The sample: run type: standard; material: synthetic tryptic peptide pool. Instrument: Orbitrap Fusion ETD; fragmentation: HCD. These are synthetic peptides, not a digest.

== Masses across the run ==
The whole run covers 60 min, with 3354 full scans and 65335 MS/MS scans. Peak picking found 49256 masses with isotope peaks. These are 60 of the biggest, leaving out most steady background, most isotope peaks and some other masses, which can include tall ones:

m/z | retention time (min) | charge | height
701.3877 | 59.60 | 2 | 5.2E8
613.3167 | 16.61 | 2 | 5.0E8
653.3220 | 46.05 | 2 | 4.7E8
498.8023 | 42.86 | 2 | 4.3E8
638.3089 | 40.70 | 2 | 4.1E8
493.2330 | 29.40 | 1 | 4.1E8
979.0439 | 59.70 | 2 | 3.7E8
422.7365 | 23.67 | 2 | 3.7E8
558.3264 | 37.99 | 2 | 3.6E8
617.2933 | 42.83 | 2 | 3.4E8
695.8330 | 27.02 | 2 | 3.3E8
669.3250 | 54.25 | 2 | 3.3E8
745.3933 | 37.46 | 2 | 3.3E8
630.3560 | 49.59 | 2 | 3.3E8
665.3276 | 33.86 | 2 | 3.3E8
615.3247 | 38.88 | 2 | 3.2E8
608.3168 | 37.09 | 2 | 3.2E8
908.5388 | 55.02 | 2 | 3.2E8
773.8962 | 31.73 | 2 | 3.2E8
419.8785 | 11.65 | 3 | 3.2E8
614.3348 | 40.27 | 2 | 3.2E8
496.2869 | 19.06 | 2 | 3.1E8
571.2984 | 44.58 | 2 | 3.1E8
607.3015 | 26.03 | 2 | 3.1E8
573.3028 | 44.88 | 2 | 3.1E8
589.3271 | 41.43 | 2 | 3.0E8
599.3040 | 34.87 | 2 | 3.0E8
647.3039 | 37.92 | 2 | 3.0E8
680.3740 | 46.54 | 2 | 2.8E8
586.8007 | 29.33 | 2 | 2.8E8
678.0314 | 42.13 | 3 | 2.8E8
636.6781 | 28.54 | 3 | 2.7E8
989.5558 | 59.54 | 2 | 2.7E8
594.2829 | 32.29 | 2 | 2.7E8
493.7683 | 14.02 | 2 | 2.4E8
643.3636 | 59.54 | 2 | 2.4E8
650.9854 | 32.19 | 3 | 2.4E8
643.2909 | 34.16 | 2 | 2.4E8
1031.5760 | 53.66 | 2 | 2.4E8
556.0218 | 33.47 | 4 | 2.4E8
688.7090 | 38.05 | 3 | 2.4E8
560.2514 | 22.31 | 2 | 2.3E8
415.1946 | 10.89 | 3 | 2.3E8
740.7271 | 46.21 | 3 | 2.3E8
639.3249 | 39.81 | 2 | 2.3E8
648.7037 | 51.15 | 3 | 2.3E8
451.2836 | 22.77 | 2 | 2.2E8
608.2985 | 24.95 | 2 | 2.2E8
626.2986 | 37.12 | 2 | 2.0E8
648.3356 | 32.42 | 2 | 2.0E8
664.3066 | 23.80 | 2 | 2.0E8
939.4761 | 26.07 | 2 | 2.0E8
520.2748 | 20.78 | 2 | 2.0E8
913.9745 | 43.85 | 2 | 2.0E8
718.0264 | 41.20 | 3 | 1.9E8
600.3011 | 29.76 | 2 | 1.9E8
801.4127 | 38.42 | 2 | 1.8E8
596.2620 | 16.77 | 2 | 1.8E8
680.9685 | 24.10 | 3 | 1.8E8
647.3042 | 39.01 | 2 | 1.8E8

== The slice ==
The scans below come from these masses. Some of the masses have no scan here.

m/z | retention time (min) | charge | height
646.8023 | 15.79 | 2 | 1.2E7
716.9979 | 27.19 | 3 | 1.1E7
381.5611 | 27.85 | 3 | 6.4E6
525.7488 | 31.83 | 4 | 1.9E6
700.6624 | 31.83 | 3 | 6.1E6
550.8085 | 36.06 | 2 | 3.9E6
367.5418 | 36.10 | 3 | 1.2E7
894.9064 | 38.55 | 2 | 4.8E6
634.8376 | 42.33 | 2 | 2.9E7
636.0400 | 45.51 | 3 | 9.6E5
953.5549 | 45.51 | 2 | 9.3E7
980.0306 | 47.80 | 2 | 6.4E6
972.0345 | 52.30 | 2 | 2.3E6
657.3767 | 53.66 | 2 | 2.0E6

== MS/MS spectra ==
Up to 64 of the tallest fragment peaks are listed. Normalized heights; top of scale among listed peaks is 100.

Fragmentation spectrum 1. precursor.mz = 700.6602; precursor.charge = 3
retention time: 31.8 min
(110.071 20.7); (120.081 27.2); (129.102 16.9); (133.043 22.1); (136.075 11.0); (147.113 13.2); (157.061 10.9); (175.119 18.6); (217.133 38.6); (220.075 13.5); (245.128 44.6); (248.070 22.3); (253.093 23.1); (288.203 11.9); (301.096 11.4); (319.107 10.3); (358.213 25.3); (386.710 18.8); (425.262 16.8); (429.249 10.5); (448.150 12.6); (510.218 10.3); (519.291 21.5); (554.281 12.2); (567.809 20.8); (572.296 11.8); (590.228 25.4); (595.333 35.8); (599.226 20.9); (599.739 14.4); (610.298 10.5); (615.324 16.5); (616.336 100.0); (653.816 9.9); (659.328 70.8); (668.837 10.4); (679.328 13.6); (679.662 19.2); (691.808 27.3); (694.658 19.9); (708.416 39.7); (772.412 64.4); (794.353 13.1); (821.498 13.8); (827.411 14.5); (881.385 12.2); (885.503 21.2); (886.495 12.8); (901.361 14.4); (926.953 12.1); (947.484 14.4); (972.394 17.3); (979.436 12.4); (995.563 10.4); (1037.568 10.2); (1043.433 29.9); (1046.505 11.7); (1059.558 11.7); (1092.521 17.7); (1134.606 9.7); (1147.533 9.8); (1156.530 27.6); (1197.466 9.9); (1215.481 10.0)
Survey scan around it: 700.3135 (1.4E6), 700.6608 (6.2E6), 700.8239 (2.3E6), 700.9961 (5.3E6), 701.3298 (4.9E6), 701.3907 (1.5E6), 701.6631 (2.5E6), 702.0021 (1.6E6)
Interpreted peaks: y(1) +R at 175.119, y(2) +L at 288.203, y(3) +H at 425.262, y(4) +M(ox) at 572.296, y(5) +S at 659.328, y(6) +L at 772.412, y(6)(2+) at 386.710, y(7) +L at 885.503, y(9) +SS at 1059.558, y(10)(2+) +C(cam) at 610.298, y(11)(2+) +S at 653.816, b(3) +SAC(cam) at 319.107, b(4) +E at 448.150, b(7) +KAF at 794.353, b(8) +S at 881.385, b(11) +C(cam)SS at 1215.481, y(4)-18 at 554.281, y(5)-64 at 595.333, y(6)-64 at 708.416, y(7)-64 at 821.498, y(9)-64 at 995.563, b(3)-18 at 301.096, b(11)-18 at 1197.466, parent-64(3+) at 679.328, parent-18(3+) at 694.658, immonium H at 110.071, immonium F at 120.081, immonium C(cam) at 133.043, parent-64(3+) M+1 at 679.662, y(7) M+1 at 886.495
Peptide call: SAC(cam)EKAFSC(cam)SSLLSM(ox)HLR - 98%

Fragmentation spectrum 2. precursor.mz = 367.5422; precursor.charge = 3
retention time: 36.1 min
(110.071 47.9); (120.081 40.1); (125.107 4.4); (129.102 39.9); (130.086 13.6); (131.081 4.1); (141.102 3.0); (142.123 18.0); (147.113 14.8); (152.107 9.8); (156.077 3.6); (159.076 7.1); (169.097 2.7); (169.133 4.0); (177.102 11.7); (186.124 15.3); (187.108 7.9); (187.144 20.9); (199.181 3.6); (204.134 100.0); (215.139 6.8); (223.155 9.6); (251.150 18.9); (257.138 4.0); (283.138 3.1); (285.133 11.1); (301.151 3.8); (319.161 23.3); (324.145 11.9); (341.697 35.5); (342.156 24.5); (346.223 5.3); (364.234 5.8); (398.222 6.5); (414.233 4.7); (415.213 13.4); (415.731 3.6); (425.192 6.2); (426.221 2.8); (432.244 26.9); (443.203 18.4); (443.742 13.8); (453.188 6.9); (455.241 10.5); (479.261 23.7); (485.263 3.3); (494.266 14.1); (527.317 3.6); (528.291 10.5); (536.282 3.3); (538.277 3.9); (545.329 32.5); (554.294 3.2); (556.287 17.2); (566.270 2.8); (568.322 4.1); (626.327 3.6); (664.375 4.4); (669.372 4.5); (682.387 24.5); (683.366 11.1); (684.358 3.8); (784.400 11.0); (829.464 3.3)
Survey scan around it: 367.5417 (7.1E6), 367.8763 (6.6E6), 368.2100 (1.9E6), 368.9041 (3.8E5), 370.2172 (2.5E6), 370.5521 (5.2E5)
Interpreted peaks: y(1) +K at 147.113, y(2) +G at 204.134, y(3) +D at 319.161, y(4) +L at 432.244, y(5) +L at 545.329, y(6) +H at 682.387, y(6)(2+) at 341.697, y(7) +F at 829.464, y(8)(2+) +G at 443.742, y(9)(2+) +T at 494.266, b(2) +LT at 215.139, b(5) +GFH at 556.287, b(6) +L at 669.372, y(1)-18 at 129.102, y(1)-17 at 130.086, y(2)-18 at 186.124, y(2)-17 at 187.108, y(3)-18 at 301.151, y(4)-18 at 414.233, y(5)-18 at 527.317, y(6)-18 at 664.375, y(9)-18(2+) at 485.263, b(5)-18 at 538.277, a(2) at 187.144, a(5) at 528.291, int. TG-28 at 131.081, int. TG at 159.076, int. HL-28 at 223.155, int. HL at 251.150, int. FH-28 at 257.138, int. FH at 285.133, int. GFH at 342.156, int. HLL at 364.234, int. FHL at 398.222, int. TGFH at 443.203, int. GFHL at 455.241, int. HLLD at 479.261, immonium H at 110.071, immonium F at 120.081
Peptide call: LTGFHLLDGK - 99%

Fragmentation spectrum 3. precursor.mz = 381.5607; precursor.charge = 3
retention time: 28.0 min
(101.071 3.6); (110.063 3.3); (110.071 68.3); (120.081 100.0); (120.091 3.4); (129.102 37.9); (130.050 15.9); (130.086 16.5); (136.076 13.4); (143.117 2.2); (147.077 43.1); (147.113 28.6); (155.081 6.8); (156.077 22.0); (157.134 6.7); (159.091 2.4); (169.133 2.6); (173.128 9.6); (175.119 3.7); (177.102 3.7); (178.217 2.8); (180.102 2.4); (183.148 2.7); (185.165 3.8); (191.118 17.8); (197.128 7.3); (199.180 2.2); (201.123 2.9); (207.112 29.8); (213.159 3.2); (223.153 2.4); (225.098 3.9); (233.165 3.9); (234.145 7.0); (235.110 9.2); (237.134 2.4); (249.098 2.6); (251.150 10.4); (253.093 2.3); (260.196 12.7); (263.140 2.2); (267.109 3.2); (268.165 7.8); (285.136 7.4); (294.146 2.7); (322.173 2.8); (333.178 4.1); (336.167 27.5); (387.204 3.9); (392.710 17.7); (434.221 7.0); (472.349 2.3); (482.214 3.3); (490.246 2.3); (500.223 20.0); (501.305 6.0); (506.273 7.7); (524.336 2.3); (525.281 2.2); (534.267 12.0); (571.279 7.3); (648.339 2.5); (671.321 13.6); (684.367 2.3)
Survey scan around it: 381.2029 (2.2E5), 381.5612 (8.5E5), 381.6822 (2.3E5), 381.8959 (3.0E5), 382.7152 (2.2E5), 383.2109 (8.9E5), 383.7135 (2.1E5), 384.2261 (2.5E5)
Interpreted peaks: no ion series assigned
Peptide call: no confident match

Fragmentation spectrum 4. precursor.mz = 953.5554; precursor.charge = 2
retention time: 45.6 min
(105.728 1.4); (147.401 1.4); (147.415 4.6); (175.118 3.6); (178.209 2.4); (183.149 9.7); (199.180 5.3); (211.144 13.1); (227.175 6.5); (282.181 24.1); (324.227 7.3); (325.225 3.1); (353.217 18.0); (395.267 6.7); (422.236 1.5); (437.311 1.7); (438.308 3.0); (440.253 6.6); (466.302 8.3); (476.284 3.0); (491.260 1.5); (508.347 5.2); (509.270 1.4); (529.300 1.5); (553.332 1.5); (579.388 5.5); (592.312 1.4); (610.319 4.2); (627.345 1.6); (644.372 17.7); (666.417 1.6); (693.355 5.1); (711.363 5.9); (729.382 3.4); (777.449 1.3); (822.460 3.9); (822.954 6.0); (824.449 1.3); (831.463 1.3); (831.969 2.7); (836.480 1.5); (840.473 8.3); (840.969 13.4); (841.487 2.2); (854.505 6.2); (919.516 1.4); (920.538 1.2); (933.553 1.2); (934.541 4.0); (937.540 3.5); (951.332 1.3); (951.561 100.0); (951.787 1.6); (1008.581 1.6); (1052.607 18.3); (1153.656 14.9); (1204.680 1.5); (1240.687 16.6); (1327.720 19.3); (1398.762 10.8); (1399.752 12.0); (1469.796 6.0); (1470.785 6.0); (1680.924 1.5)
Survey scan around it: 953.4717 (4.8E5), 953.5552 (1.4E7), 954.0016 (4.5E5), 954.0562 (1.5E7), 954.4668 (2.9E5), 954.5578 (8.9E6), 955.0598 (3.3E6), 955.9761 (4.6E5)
Interpreted peaks: y(1) +R at 175.118, y(6) at 644.372, y(9) +PPL at 951.561, y(9)(2+) at 476.284, y(11) +TT at 1153.656, y(12) +S at 1240.687, y(13) +S at 1327.720, y(14) +A at 1398.762, y(15) +A at 1469.796, y(17)(2+) +PL at 840.473, b(2) +LL at 227.175, b(3) +P at 324.227, b(4) +L at 437.311, b(5) +A at 508.347, b(6) +A at 579.388, b(7) +S at 666.417, b(9) +ST at 854.505, b(11) +TP at 1052.607, y(6)-17 at 627.345, y(9)-18 at 933.553, y(9)-17 at 934.541, y(17)-18(2+) at 831.463, b(9)-18 at 836.480, b(10)-18 at 937.540, a(2) at 199.180, int. LP-28 at 183.149, int. LP at 211.144, int. PLA at 282.181, int. PLAA at 353.217, int. LPLA at 395.267, int. PLAAS at 440.253, b(3) M+1 at 325.225, y(17)(2+) M+1 at 840.969, y(14) M+1 at 1399.752, y(15) M+1 at 1470.785
Peptide call: LLPLAASSTTPPLPSSVVR - 99%

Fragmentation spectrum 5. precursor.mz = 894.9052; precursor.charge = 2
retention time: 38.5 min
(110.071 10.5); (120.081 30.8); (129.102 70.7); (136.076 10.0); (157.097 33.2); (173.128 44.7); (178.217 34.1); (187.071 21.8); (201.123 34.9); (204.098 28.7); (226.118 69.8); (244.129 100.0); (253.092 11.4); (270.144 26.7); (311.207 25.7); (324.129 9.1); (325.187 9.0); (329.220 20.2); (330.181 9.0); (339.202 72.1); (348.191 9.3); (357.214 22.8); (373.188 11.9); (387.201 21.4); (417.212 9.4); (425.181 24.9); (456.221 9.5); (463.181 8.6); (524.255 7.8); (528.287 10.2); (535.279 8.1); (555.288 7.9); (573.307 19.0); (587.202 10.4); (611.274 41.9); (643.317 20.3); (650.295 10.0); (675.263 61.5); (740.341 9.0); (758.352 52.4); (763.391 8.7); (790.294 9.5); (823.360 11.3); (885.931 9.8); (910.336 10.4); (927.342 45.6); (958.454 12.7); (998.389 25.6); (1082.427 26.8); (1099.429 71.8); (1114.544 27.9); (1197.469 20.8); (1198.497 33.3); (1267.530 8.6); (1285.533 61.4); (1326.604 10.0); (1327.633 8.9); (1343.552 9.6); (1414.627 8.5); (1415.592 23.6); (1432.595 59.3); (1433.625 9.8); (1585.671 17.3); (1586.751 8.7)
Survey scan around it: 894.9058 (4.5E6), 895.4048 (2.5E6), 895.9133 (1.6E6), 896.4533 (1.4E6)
Interpreted peaks: y(2) +NA at 204.098, y(5) +SGD at 463.181, y(7) +PD at 675.263, y(8) +D at 790.294, y(9) +H at 927.342, y(10) +A at 998.389, y(11) +T at 1099.429, y(12) +V at 1198.497, y(13) +S at 1285.533, y(14) +F at 1432.595, b(2) +GV at 157.097, b(3) +S at 244.129, b(4) +I at 357.214, b(11) at 1114.544, b(13) +PD at 1326.604, y(2)-17 at 187.071, y(9)-17 at 910.336, y(13)-18 at 1267.530, y(14)-17 at 1415.592, b(3)-18 at 226.118, b(4)-18 at 339.202, b(6)-18 at 573.307, a(2) at 129.102, a(4) at 329.220, int. SI-28 at 173.128, int. SI at 201.123, int. HD at 253.092, int. AHD at 324.129, int. SIF-18 at 330.181, int. SIF at 348.191, int. TAHD at 425.181, immonium H at 110.071, immonium F at 120.081
Peptide call: GVSIFSVTAHDPDSGDNA - 99%

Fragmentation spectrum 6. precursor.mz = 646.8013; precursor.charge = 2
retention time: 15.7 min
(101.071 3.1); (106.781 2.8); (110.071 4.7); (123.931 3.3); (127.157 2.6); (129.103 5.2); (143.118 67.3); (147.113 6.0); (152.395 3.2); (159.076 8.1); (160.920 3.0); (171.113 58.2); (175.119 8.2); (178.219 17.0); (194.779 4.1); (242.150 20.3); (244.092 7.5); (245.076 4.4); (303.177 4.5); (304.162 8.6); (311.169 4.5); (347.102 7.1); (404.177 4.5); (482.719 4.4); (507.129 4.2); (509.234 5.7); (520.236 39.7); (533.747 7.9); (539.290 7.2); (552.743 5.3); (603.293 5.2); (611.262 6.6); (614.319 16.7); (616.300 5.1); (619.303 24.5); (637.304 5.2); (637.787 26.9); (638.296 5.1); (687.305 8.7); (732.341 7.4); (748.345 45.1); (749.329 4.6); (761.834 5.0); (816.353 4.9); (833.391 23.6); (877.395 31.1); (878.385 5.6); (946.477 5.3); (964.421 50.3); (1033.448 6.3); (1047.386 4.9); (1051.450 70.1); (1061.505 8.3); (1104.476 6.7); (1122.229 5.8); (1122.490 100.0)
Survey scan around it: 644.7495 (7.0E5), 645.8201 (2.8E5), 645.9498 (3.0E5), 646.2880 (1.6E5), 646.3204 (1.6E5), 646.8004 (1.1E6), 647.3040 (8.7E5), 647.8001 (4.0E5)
Interpreted peaks: y(1) +R at 175.119, y(2) +E at 304.162, y(4) +SE at 520.236, y(5) +V at 619.303, y(6) +E at 748.345, y(7) +E at 877.395, y(8) +S at 964.421, y(8)(2+) at 482.719, y(9) +S at 1051.450, y(10) +A at 1122.490, b(2) +AV at 171.113, b(3) +A at 242.150, y(9)-18 at 1033.448, y(10)-18 at 1104.476, y(10)-18(2+) at 552.743, b(4)-18 at 311.169, a(2) at 143.118, parent-18(2+) at 637.787, parent-17(2+) at 638.296, int. AS at 159.076, y(7) M+1 at 878.385
Peptide call: AVASSEEVSEER - 99%

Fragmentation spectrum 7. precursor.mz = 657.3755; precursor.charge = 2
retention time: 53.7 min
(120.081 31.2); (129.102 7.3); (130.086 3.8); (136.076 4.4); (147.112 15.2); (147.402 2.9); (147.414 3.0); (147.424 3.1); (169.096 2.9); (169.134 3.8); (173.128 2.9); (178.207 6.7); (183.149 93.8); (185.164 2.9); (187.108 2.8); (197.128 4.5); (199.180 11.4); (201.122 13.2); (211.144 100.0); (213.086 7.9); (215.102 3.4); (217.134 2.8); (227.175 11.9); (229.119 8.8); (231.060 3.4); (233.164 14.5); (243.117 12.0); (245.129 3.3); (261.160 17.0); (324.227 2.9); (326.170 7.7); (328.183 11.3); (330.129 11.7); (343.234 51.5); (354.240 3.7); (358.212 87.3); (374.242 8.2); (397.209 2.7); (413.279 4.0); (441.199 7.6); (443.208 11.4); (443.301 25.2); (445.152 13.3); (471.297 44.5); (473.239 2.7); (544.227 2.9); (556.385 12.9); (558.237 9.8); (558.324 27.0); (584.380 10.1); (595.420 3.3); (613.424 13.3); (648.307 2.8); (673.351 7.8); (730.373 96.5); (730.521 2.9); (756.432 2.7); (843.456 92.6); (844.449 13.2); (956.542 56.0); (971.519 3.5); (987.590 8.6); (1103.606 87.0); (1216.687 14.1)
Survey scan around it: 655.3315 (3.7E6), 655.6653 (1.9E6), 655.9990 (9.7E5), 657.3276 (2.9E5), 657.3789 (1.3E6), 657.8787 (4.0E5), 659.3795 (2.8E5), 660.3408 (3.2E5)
Interpreted peaks: y(1) +K at 147.112, y(3) +PV at 343.234, y(5) +SQ at 558.324, y(6) +D at 673.351, y(7) +G at 730.373, y(9) +LL at 956.542, y(10) +F at 1103.606, y(11) +L at 1216.687, b(2) +PL at 211.144, b(3) +F at 358.212, b(4) +L at 471.297, b(5) +L at 584.380, b(7) +GD at 756.432, b(8) +S at 843.456, b(9) +Q at 971.519, y(1)-18 at 129.102, y(1)-17 at 130.086, a(2) at 183.149, a(4) at 443.301, a(5) at 556.385, int. PV-28 at 169.134, int. PV at 197.128, int. LL-28 at 199.180, int. LL at 227.175, int. LF-28 at 233.164, int. LF at 261.160, int. LFL at 374.242, immonium F at 120.081, b(8) M+1 at 844.449
Peptide call: PLFLLGDSQPVK - 99%

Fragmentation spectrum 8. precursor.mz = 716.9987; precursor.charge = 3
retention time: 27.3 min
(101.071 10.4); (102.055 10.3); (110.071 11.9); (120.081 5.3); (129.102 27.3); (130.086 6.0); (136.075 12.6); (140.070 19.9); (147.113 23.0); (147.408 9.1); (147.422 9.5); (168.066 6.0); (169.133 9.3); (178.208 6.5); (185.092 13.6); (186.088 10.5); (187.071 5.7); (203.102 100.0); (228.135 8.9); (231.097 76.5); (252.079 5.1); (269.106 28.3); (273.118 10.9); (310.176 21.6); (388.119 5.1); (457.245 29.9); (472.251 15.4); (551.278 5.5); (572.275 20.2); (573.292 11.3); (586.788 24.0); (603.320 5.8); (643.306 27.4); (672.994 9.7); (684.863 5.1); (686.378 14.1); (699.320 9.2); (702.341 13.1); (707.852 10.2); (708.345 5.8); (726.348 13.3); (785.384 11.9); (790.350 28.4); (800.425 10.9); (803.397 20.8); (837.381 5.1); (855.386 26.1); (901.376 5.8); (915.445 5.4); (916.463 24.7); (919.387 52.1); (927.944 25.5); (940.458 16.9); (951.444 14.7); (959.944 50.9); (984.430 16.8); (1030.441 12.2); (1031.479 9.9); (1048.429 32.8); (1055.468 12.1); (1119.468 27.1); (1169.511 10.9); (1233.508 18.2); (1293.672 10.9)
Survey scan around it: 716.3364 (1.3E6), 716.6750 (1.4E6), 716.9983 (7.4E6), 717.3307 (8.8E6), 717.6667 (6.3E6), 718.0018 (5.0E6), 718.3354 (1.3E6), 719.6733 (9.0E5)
Interpreted peaks: y(1) +K at 147.113, y(2) +Y at 310.176, y(3) +F at 457.245, y(4) +D at 572.275, y(5) +A at 643.306, y(6) +M(ox) at 790.350, y(7) +E at 919.387, y(8) +E at 1048.429, y(9) +A at 1119.468, y(10) +N at 1233.508, y(17)(2+) at 959.944, b(2) +TE at 231.097, b(7) at 702.341, b(8) +T at 803.397, b(9) +L at 916.463, b(11)(2+) +NA at 551.278, y(1)-18 at 129.102, y(1)-17 at 130.086, y(6)-64 at 726.348, y(7)-64 at 855.386, y(7)-18 at 901.376, y(8)-64 at 984.430, y(9)-64 at 1055.468, y(10)-64 at 1169.511, y(17)-64(2+) at 927.944, b(8)-18 at 785.384, a(2) at 203.102, int. GQ at 186.088, int. AD at 187.071, int. LN at 228.135, int. SGQ at 273.118, immonium Q at 101.071, immonium E at 102.055, immonium F at 120.081, immonium Y at 136.075
Peptide call: TESGQKATLNAEEM(ox)ADFYK - 99%

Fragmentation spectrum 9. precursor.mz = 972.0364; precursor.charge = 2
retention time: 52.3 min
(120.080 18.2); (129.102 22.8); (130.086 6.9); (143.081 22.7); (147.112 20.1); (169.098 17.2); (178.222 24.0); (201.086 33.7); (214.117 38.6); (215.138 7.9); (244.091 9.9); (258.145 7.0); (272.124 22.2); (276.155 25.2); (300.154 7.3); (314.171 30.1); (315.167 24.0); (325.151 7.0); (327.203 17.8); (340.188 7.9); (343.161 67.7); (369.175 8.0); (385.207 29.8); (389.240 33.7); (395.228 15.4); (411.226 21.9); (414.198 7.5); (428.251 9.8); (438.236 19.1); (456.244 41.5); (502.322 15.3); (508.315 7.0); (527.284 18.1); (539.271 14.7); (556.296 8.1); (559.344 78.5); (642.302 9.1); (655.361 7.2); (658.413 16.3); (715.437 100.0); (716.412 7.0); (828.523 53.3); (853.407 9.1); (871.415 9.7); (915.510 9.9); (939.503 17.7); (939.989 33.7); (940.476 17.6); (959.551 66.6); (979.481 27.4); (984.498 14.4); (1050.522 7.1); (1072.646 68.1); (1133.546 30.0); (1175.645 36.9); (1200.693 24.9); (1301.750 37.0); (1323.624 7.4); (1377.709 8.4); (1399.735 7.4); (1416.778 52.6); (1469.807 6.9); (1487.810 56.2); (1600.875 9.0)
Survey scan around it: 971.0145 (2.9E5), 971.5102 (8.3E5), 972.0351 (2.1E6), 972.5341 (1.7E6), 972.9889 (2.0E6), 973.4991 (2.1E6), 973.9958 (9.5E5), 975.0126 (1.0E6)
Interpreted peaks: y(1) +K at 147.112, y(2) +E at 276.155, y(3) +I at 389.240, y(4) +L at 502.322, y(5) +G at 559.344, y(6) +V at 658.413, y(7) +G at 715.437, y(8) +L at 828.523, y(9) +M at 959.551, y(10) +L at 1072.646, y(11) +Q at 1200.693, y(12) +T at 1301.750, y(13) +D at 1416.778, y(14) +A at 1487.810, y(15) +L at 1600.875, b(2) +AA at 143.081, b(3) +A at 214.117, b(4) +E at 343.161, b(5) +L at 456.244, b(6) +A at 527.284, b(7) +D at 642.302, b(9) +TQ at 871.415, b(10) +L at 984.498, y(1)-18 at 129.102, y(1)-17 at 130.086, y(2)-18 at 258.145, y(13)-17 at 1399.735, y(14)-18 at 1469.807, b(4)-18 at 325.151, b(5)-18 at 438.236, b(9)-18 at 853.407, a(4) at 315.167, a(5) at 428.251, int. AE at 201.086, int. AAE at 272.124, int. LAD at 300.154, int. AEL at 314.171, int. LGVG at 327.203, int. AAEL at 385.207
Peptide call: AAAELADTQLMLGVGLIEK - 90%

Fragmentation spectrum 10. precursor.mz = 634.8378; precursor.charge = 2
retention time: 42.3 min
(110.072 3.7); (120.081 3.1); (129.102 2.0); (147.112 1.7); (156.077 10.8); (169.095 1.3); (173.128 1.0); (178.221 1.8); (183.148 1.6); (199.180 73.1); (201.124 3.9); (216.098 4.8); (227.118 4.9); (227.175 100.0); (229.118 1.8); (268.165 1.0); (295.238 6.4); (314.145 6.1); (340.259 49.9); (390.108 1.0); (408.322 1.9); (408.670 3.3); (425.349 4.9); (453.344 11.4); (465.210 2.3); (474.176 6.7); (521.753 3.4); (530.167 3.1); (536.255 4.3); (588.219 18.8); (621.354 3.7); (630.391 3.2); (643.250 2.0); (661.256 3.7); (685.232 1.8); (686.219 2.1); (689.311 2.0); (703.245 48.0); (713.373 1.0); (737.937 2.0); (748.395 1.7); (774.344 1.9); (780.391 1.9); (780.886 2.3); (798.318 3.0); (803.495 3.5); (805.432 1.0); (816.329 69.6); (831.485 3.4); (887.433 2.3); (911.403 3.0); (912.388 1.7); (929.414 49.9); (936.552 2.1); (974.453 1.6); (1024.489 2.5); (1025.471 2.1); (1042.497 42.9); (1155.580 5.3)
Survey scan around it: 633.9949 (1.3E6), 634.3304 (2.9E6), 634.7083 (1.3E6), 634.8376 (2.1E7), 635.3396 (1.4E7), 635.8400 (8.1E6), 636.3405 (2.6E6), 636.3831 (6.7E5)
Interpreted peaks: y(1) +H at 156.077, y(3) +SA at 314.145, y(4) +C(cam) at 474.176, y(5) +N at 588.219, y(6) +D at 703.245, y(7) +I at 816.329, y(7)(2+) at 408.670, y(8) +L at 929.414, y(8)(2+) at 465.210, y(9) +L at 1042.497, y(9)(2+) at 521.753, y(10) +L at 1155.580, b(2) +IL at 227.175, b(3) +L at 340.259, b(4) +L at 453.344, y(6)-18 at 685.232, y(6)-17 at 686.219, y(7)-18 at 798.318, y(8)-18 at 911.403, y(8)-17 at 912.388, y(9)-18 at 1024.489, y(9)-17 at 1025.471, a(2) at 199.180, a(4) at 425.349, int. ID-28 at 201.124, int. ID at 229.118, int. DNC(cam) at 390.108, immonium H at 110.072
Peptide call: ILLLIDNC(cam)SAH - 99%

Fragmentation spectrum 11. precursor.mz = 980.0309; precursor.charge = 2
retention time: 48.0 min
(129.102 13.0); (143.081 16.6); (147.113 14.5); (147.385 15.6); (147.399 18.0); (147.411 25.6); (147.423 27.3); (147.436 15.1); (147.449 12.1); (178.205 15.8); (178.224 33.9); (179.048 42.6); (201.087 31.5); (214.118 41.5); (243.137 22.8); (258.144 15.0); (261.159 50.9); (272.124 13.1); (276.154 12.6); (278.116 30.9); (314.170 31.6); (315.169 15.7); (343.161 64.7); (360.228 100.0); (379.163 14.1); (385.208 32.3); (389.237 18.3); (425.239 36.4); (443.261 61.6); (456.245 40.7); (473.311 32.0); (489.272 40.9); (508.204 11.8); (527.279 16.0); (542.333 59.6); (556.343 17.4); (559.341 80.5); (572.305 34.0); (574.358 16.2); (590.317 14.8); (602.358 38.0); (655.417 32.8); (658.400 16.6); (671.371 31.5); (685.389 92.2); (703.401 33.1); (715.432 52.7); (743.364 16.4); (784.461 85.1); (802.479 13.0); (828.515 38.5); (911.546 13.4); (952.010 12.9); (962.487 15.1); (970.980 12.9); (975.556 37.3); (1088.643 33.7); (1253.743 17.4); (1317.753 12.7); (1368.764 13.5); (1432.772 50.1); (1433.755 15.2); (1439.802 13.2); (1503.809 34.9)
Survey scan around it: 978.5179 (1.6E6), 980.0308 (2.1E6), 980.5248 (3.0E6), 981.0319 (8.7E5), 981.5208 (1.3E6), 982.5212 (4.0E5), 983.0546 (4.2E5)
Against scan 9, the neutral mass is about 15.99 Da heavier. The peaks in common include that scan's b(6), y(1), y(2), y(3), y(5), y(6), y(7) and y(8). Moved by the same mass: scan 9's y(9) to 975.556, y(10) to 1088.643, y(12) to 1317.753, y(13) to 1432.772, y(14) to 1503.809.
Interpreted peaks: y(1) +K at 147.113, y(2) +E at 276.154, y(3) +I at 389.237, y(5) +GL at 559.341, y(6) +V at 658.400, y(7) +G at 715.432, y(8) +L at 828.515, y(9) +M(ox) at 975.556, y(10) +L at 1088.643, y(12) +TQ at 1317.753, y(13) +D at 1432.772, y(14) +A at 1503.809, b(2) +AA at 143.081, b(3) +A at 214.118, b(4) +E at 343.161, b(5) +L at 456.245, b(6) +A at 527.279, b(8) +DT at 743.364, y(1)-18 at 129.102, y(2)-18 at 258.144, y(9)-64 at 911.546, y(12)-64 at 1253.743, y(13)-64 at 1368.764, y(14)-64 at 1439.802, a(4) at 315.169, int. AAE at 272.124, int. AEL at 314.170, int. AAEL at 385.208, y(13) M+1 at 1433.755
Peptide call: AAAELADTQLM(ox)LGVGLIEK - 99%

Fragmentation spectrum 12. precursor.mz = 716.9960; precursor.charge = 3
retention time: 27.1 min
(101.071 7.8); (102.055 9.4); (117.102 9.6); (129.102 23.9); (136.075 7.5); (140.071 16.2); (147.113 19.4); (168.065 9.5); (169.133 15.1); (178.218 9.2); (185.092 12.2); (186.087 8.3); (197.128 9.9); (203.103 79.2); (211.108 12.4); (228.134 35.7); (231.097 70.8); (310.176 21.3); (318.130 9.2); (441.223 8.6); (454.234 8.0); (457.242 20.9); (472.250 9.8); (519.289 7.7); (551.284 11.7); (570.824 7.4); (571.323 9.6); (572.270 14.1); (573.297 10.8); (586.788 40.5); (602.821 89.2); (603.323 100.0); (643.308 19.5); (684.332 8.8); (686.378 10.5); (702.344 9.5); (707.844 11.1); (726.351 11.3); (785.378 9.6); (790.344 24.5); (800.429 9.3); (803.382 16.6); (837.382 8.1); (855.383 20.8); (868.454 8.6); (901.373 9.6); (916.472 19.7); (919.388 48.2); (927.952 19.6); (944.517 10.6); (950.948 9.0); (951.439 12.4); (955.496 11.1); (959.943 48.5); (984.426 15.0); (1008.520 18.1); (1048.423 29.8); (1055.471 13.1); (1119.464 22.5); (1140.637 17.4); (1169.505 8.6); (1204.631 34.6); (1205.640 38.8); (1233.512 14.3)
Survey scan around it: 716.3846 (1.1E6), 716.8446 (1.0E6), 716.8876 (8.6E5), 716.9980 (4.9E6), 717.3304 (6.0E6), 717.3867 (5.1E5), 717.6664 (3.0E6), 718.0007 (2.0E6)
The same precursor as scan 8 and at about the same time. Recurring here: that scan's y(4), y(5), y(6), y(7), y(8), y(9), y(10) and y(17)(2+).
Interpreted peaks: y(1) +K at 147.113, y(2) +Y at 310.176, y(3) +F at 457.242, y(4) +D at 572.270, y(5) +A at 643.308, y(6) +M(ox) at 790.344, y(7) +E at 919.388, y(8) +E at 1048.423, y(9) +A at 1119.464, y(10) +N at 1233.512, y(17)(2+) at 959.943, b(2) +TE at 231.097, b(3) +S at 318.130, b(7) at 702.344, b(8) +T at 803.382, b(9) +L at 916.472, b(11)(2+) +NA at 551.284, y(1)-18 at 129.102, y(6)-64 at 726.351, y(7)-64 at 855.383, y(7)-18 at 901.373, y(8)-64 at 984.426, y(9)-64 at 1055.471, y(10)-64 at 1169.505, y(17)-64(2+) at 927.952, y(17)-18(2+) at 950.948, y(17)-17(2+) at 951.439, b(7)-18 at 684.332, b(8)-18 at 785.378, a(2) at 203.103, int. GQ at 186.087, int. LN at 228.134, immonium Q at 101.071, immonium E at 102.055, immonium Y at 136.075
Peptide call: TESGQKATLNAEEM(ox)ADFYK - 99%

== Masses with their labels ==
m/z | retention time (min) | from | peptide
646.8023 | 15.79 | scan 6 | AVASSEEVSEER
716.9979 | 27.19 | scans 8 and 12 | TESGQKATLNAEEM(ox)ADFYK
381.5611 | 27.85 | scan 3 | not assigned
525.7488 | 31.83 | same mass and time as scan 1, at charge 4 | SAC(cam)EKAFSC(cam)SSLLSM(ox)HLR
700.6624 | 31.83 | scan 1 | SAC(cam)EKAFSC(cam)SSLLSM(ox)HLR
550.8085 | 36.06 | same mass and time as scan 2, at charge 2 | LTGFHLLDGK
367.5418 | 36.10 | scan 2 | LTGFHLLDGK
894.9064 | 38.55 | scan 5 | GVSIFSVTAHDPDSGDNA
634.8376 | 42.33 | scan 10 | ILLLIDNC(cam)SAH
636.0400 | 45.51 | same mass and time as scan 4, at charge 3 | LLPLAASSTTPPLPSSVVR
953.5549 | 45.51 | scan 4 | LLPLAASSTTPPLPSSVVR
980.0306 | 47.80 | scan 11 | AAAELADTQLM(ox)LGVGLIEK
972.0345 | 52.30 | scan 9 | AAAELADTQLMLGVGLIEK
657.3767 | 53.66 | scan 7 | PLFLLGDSQPVK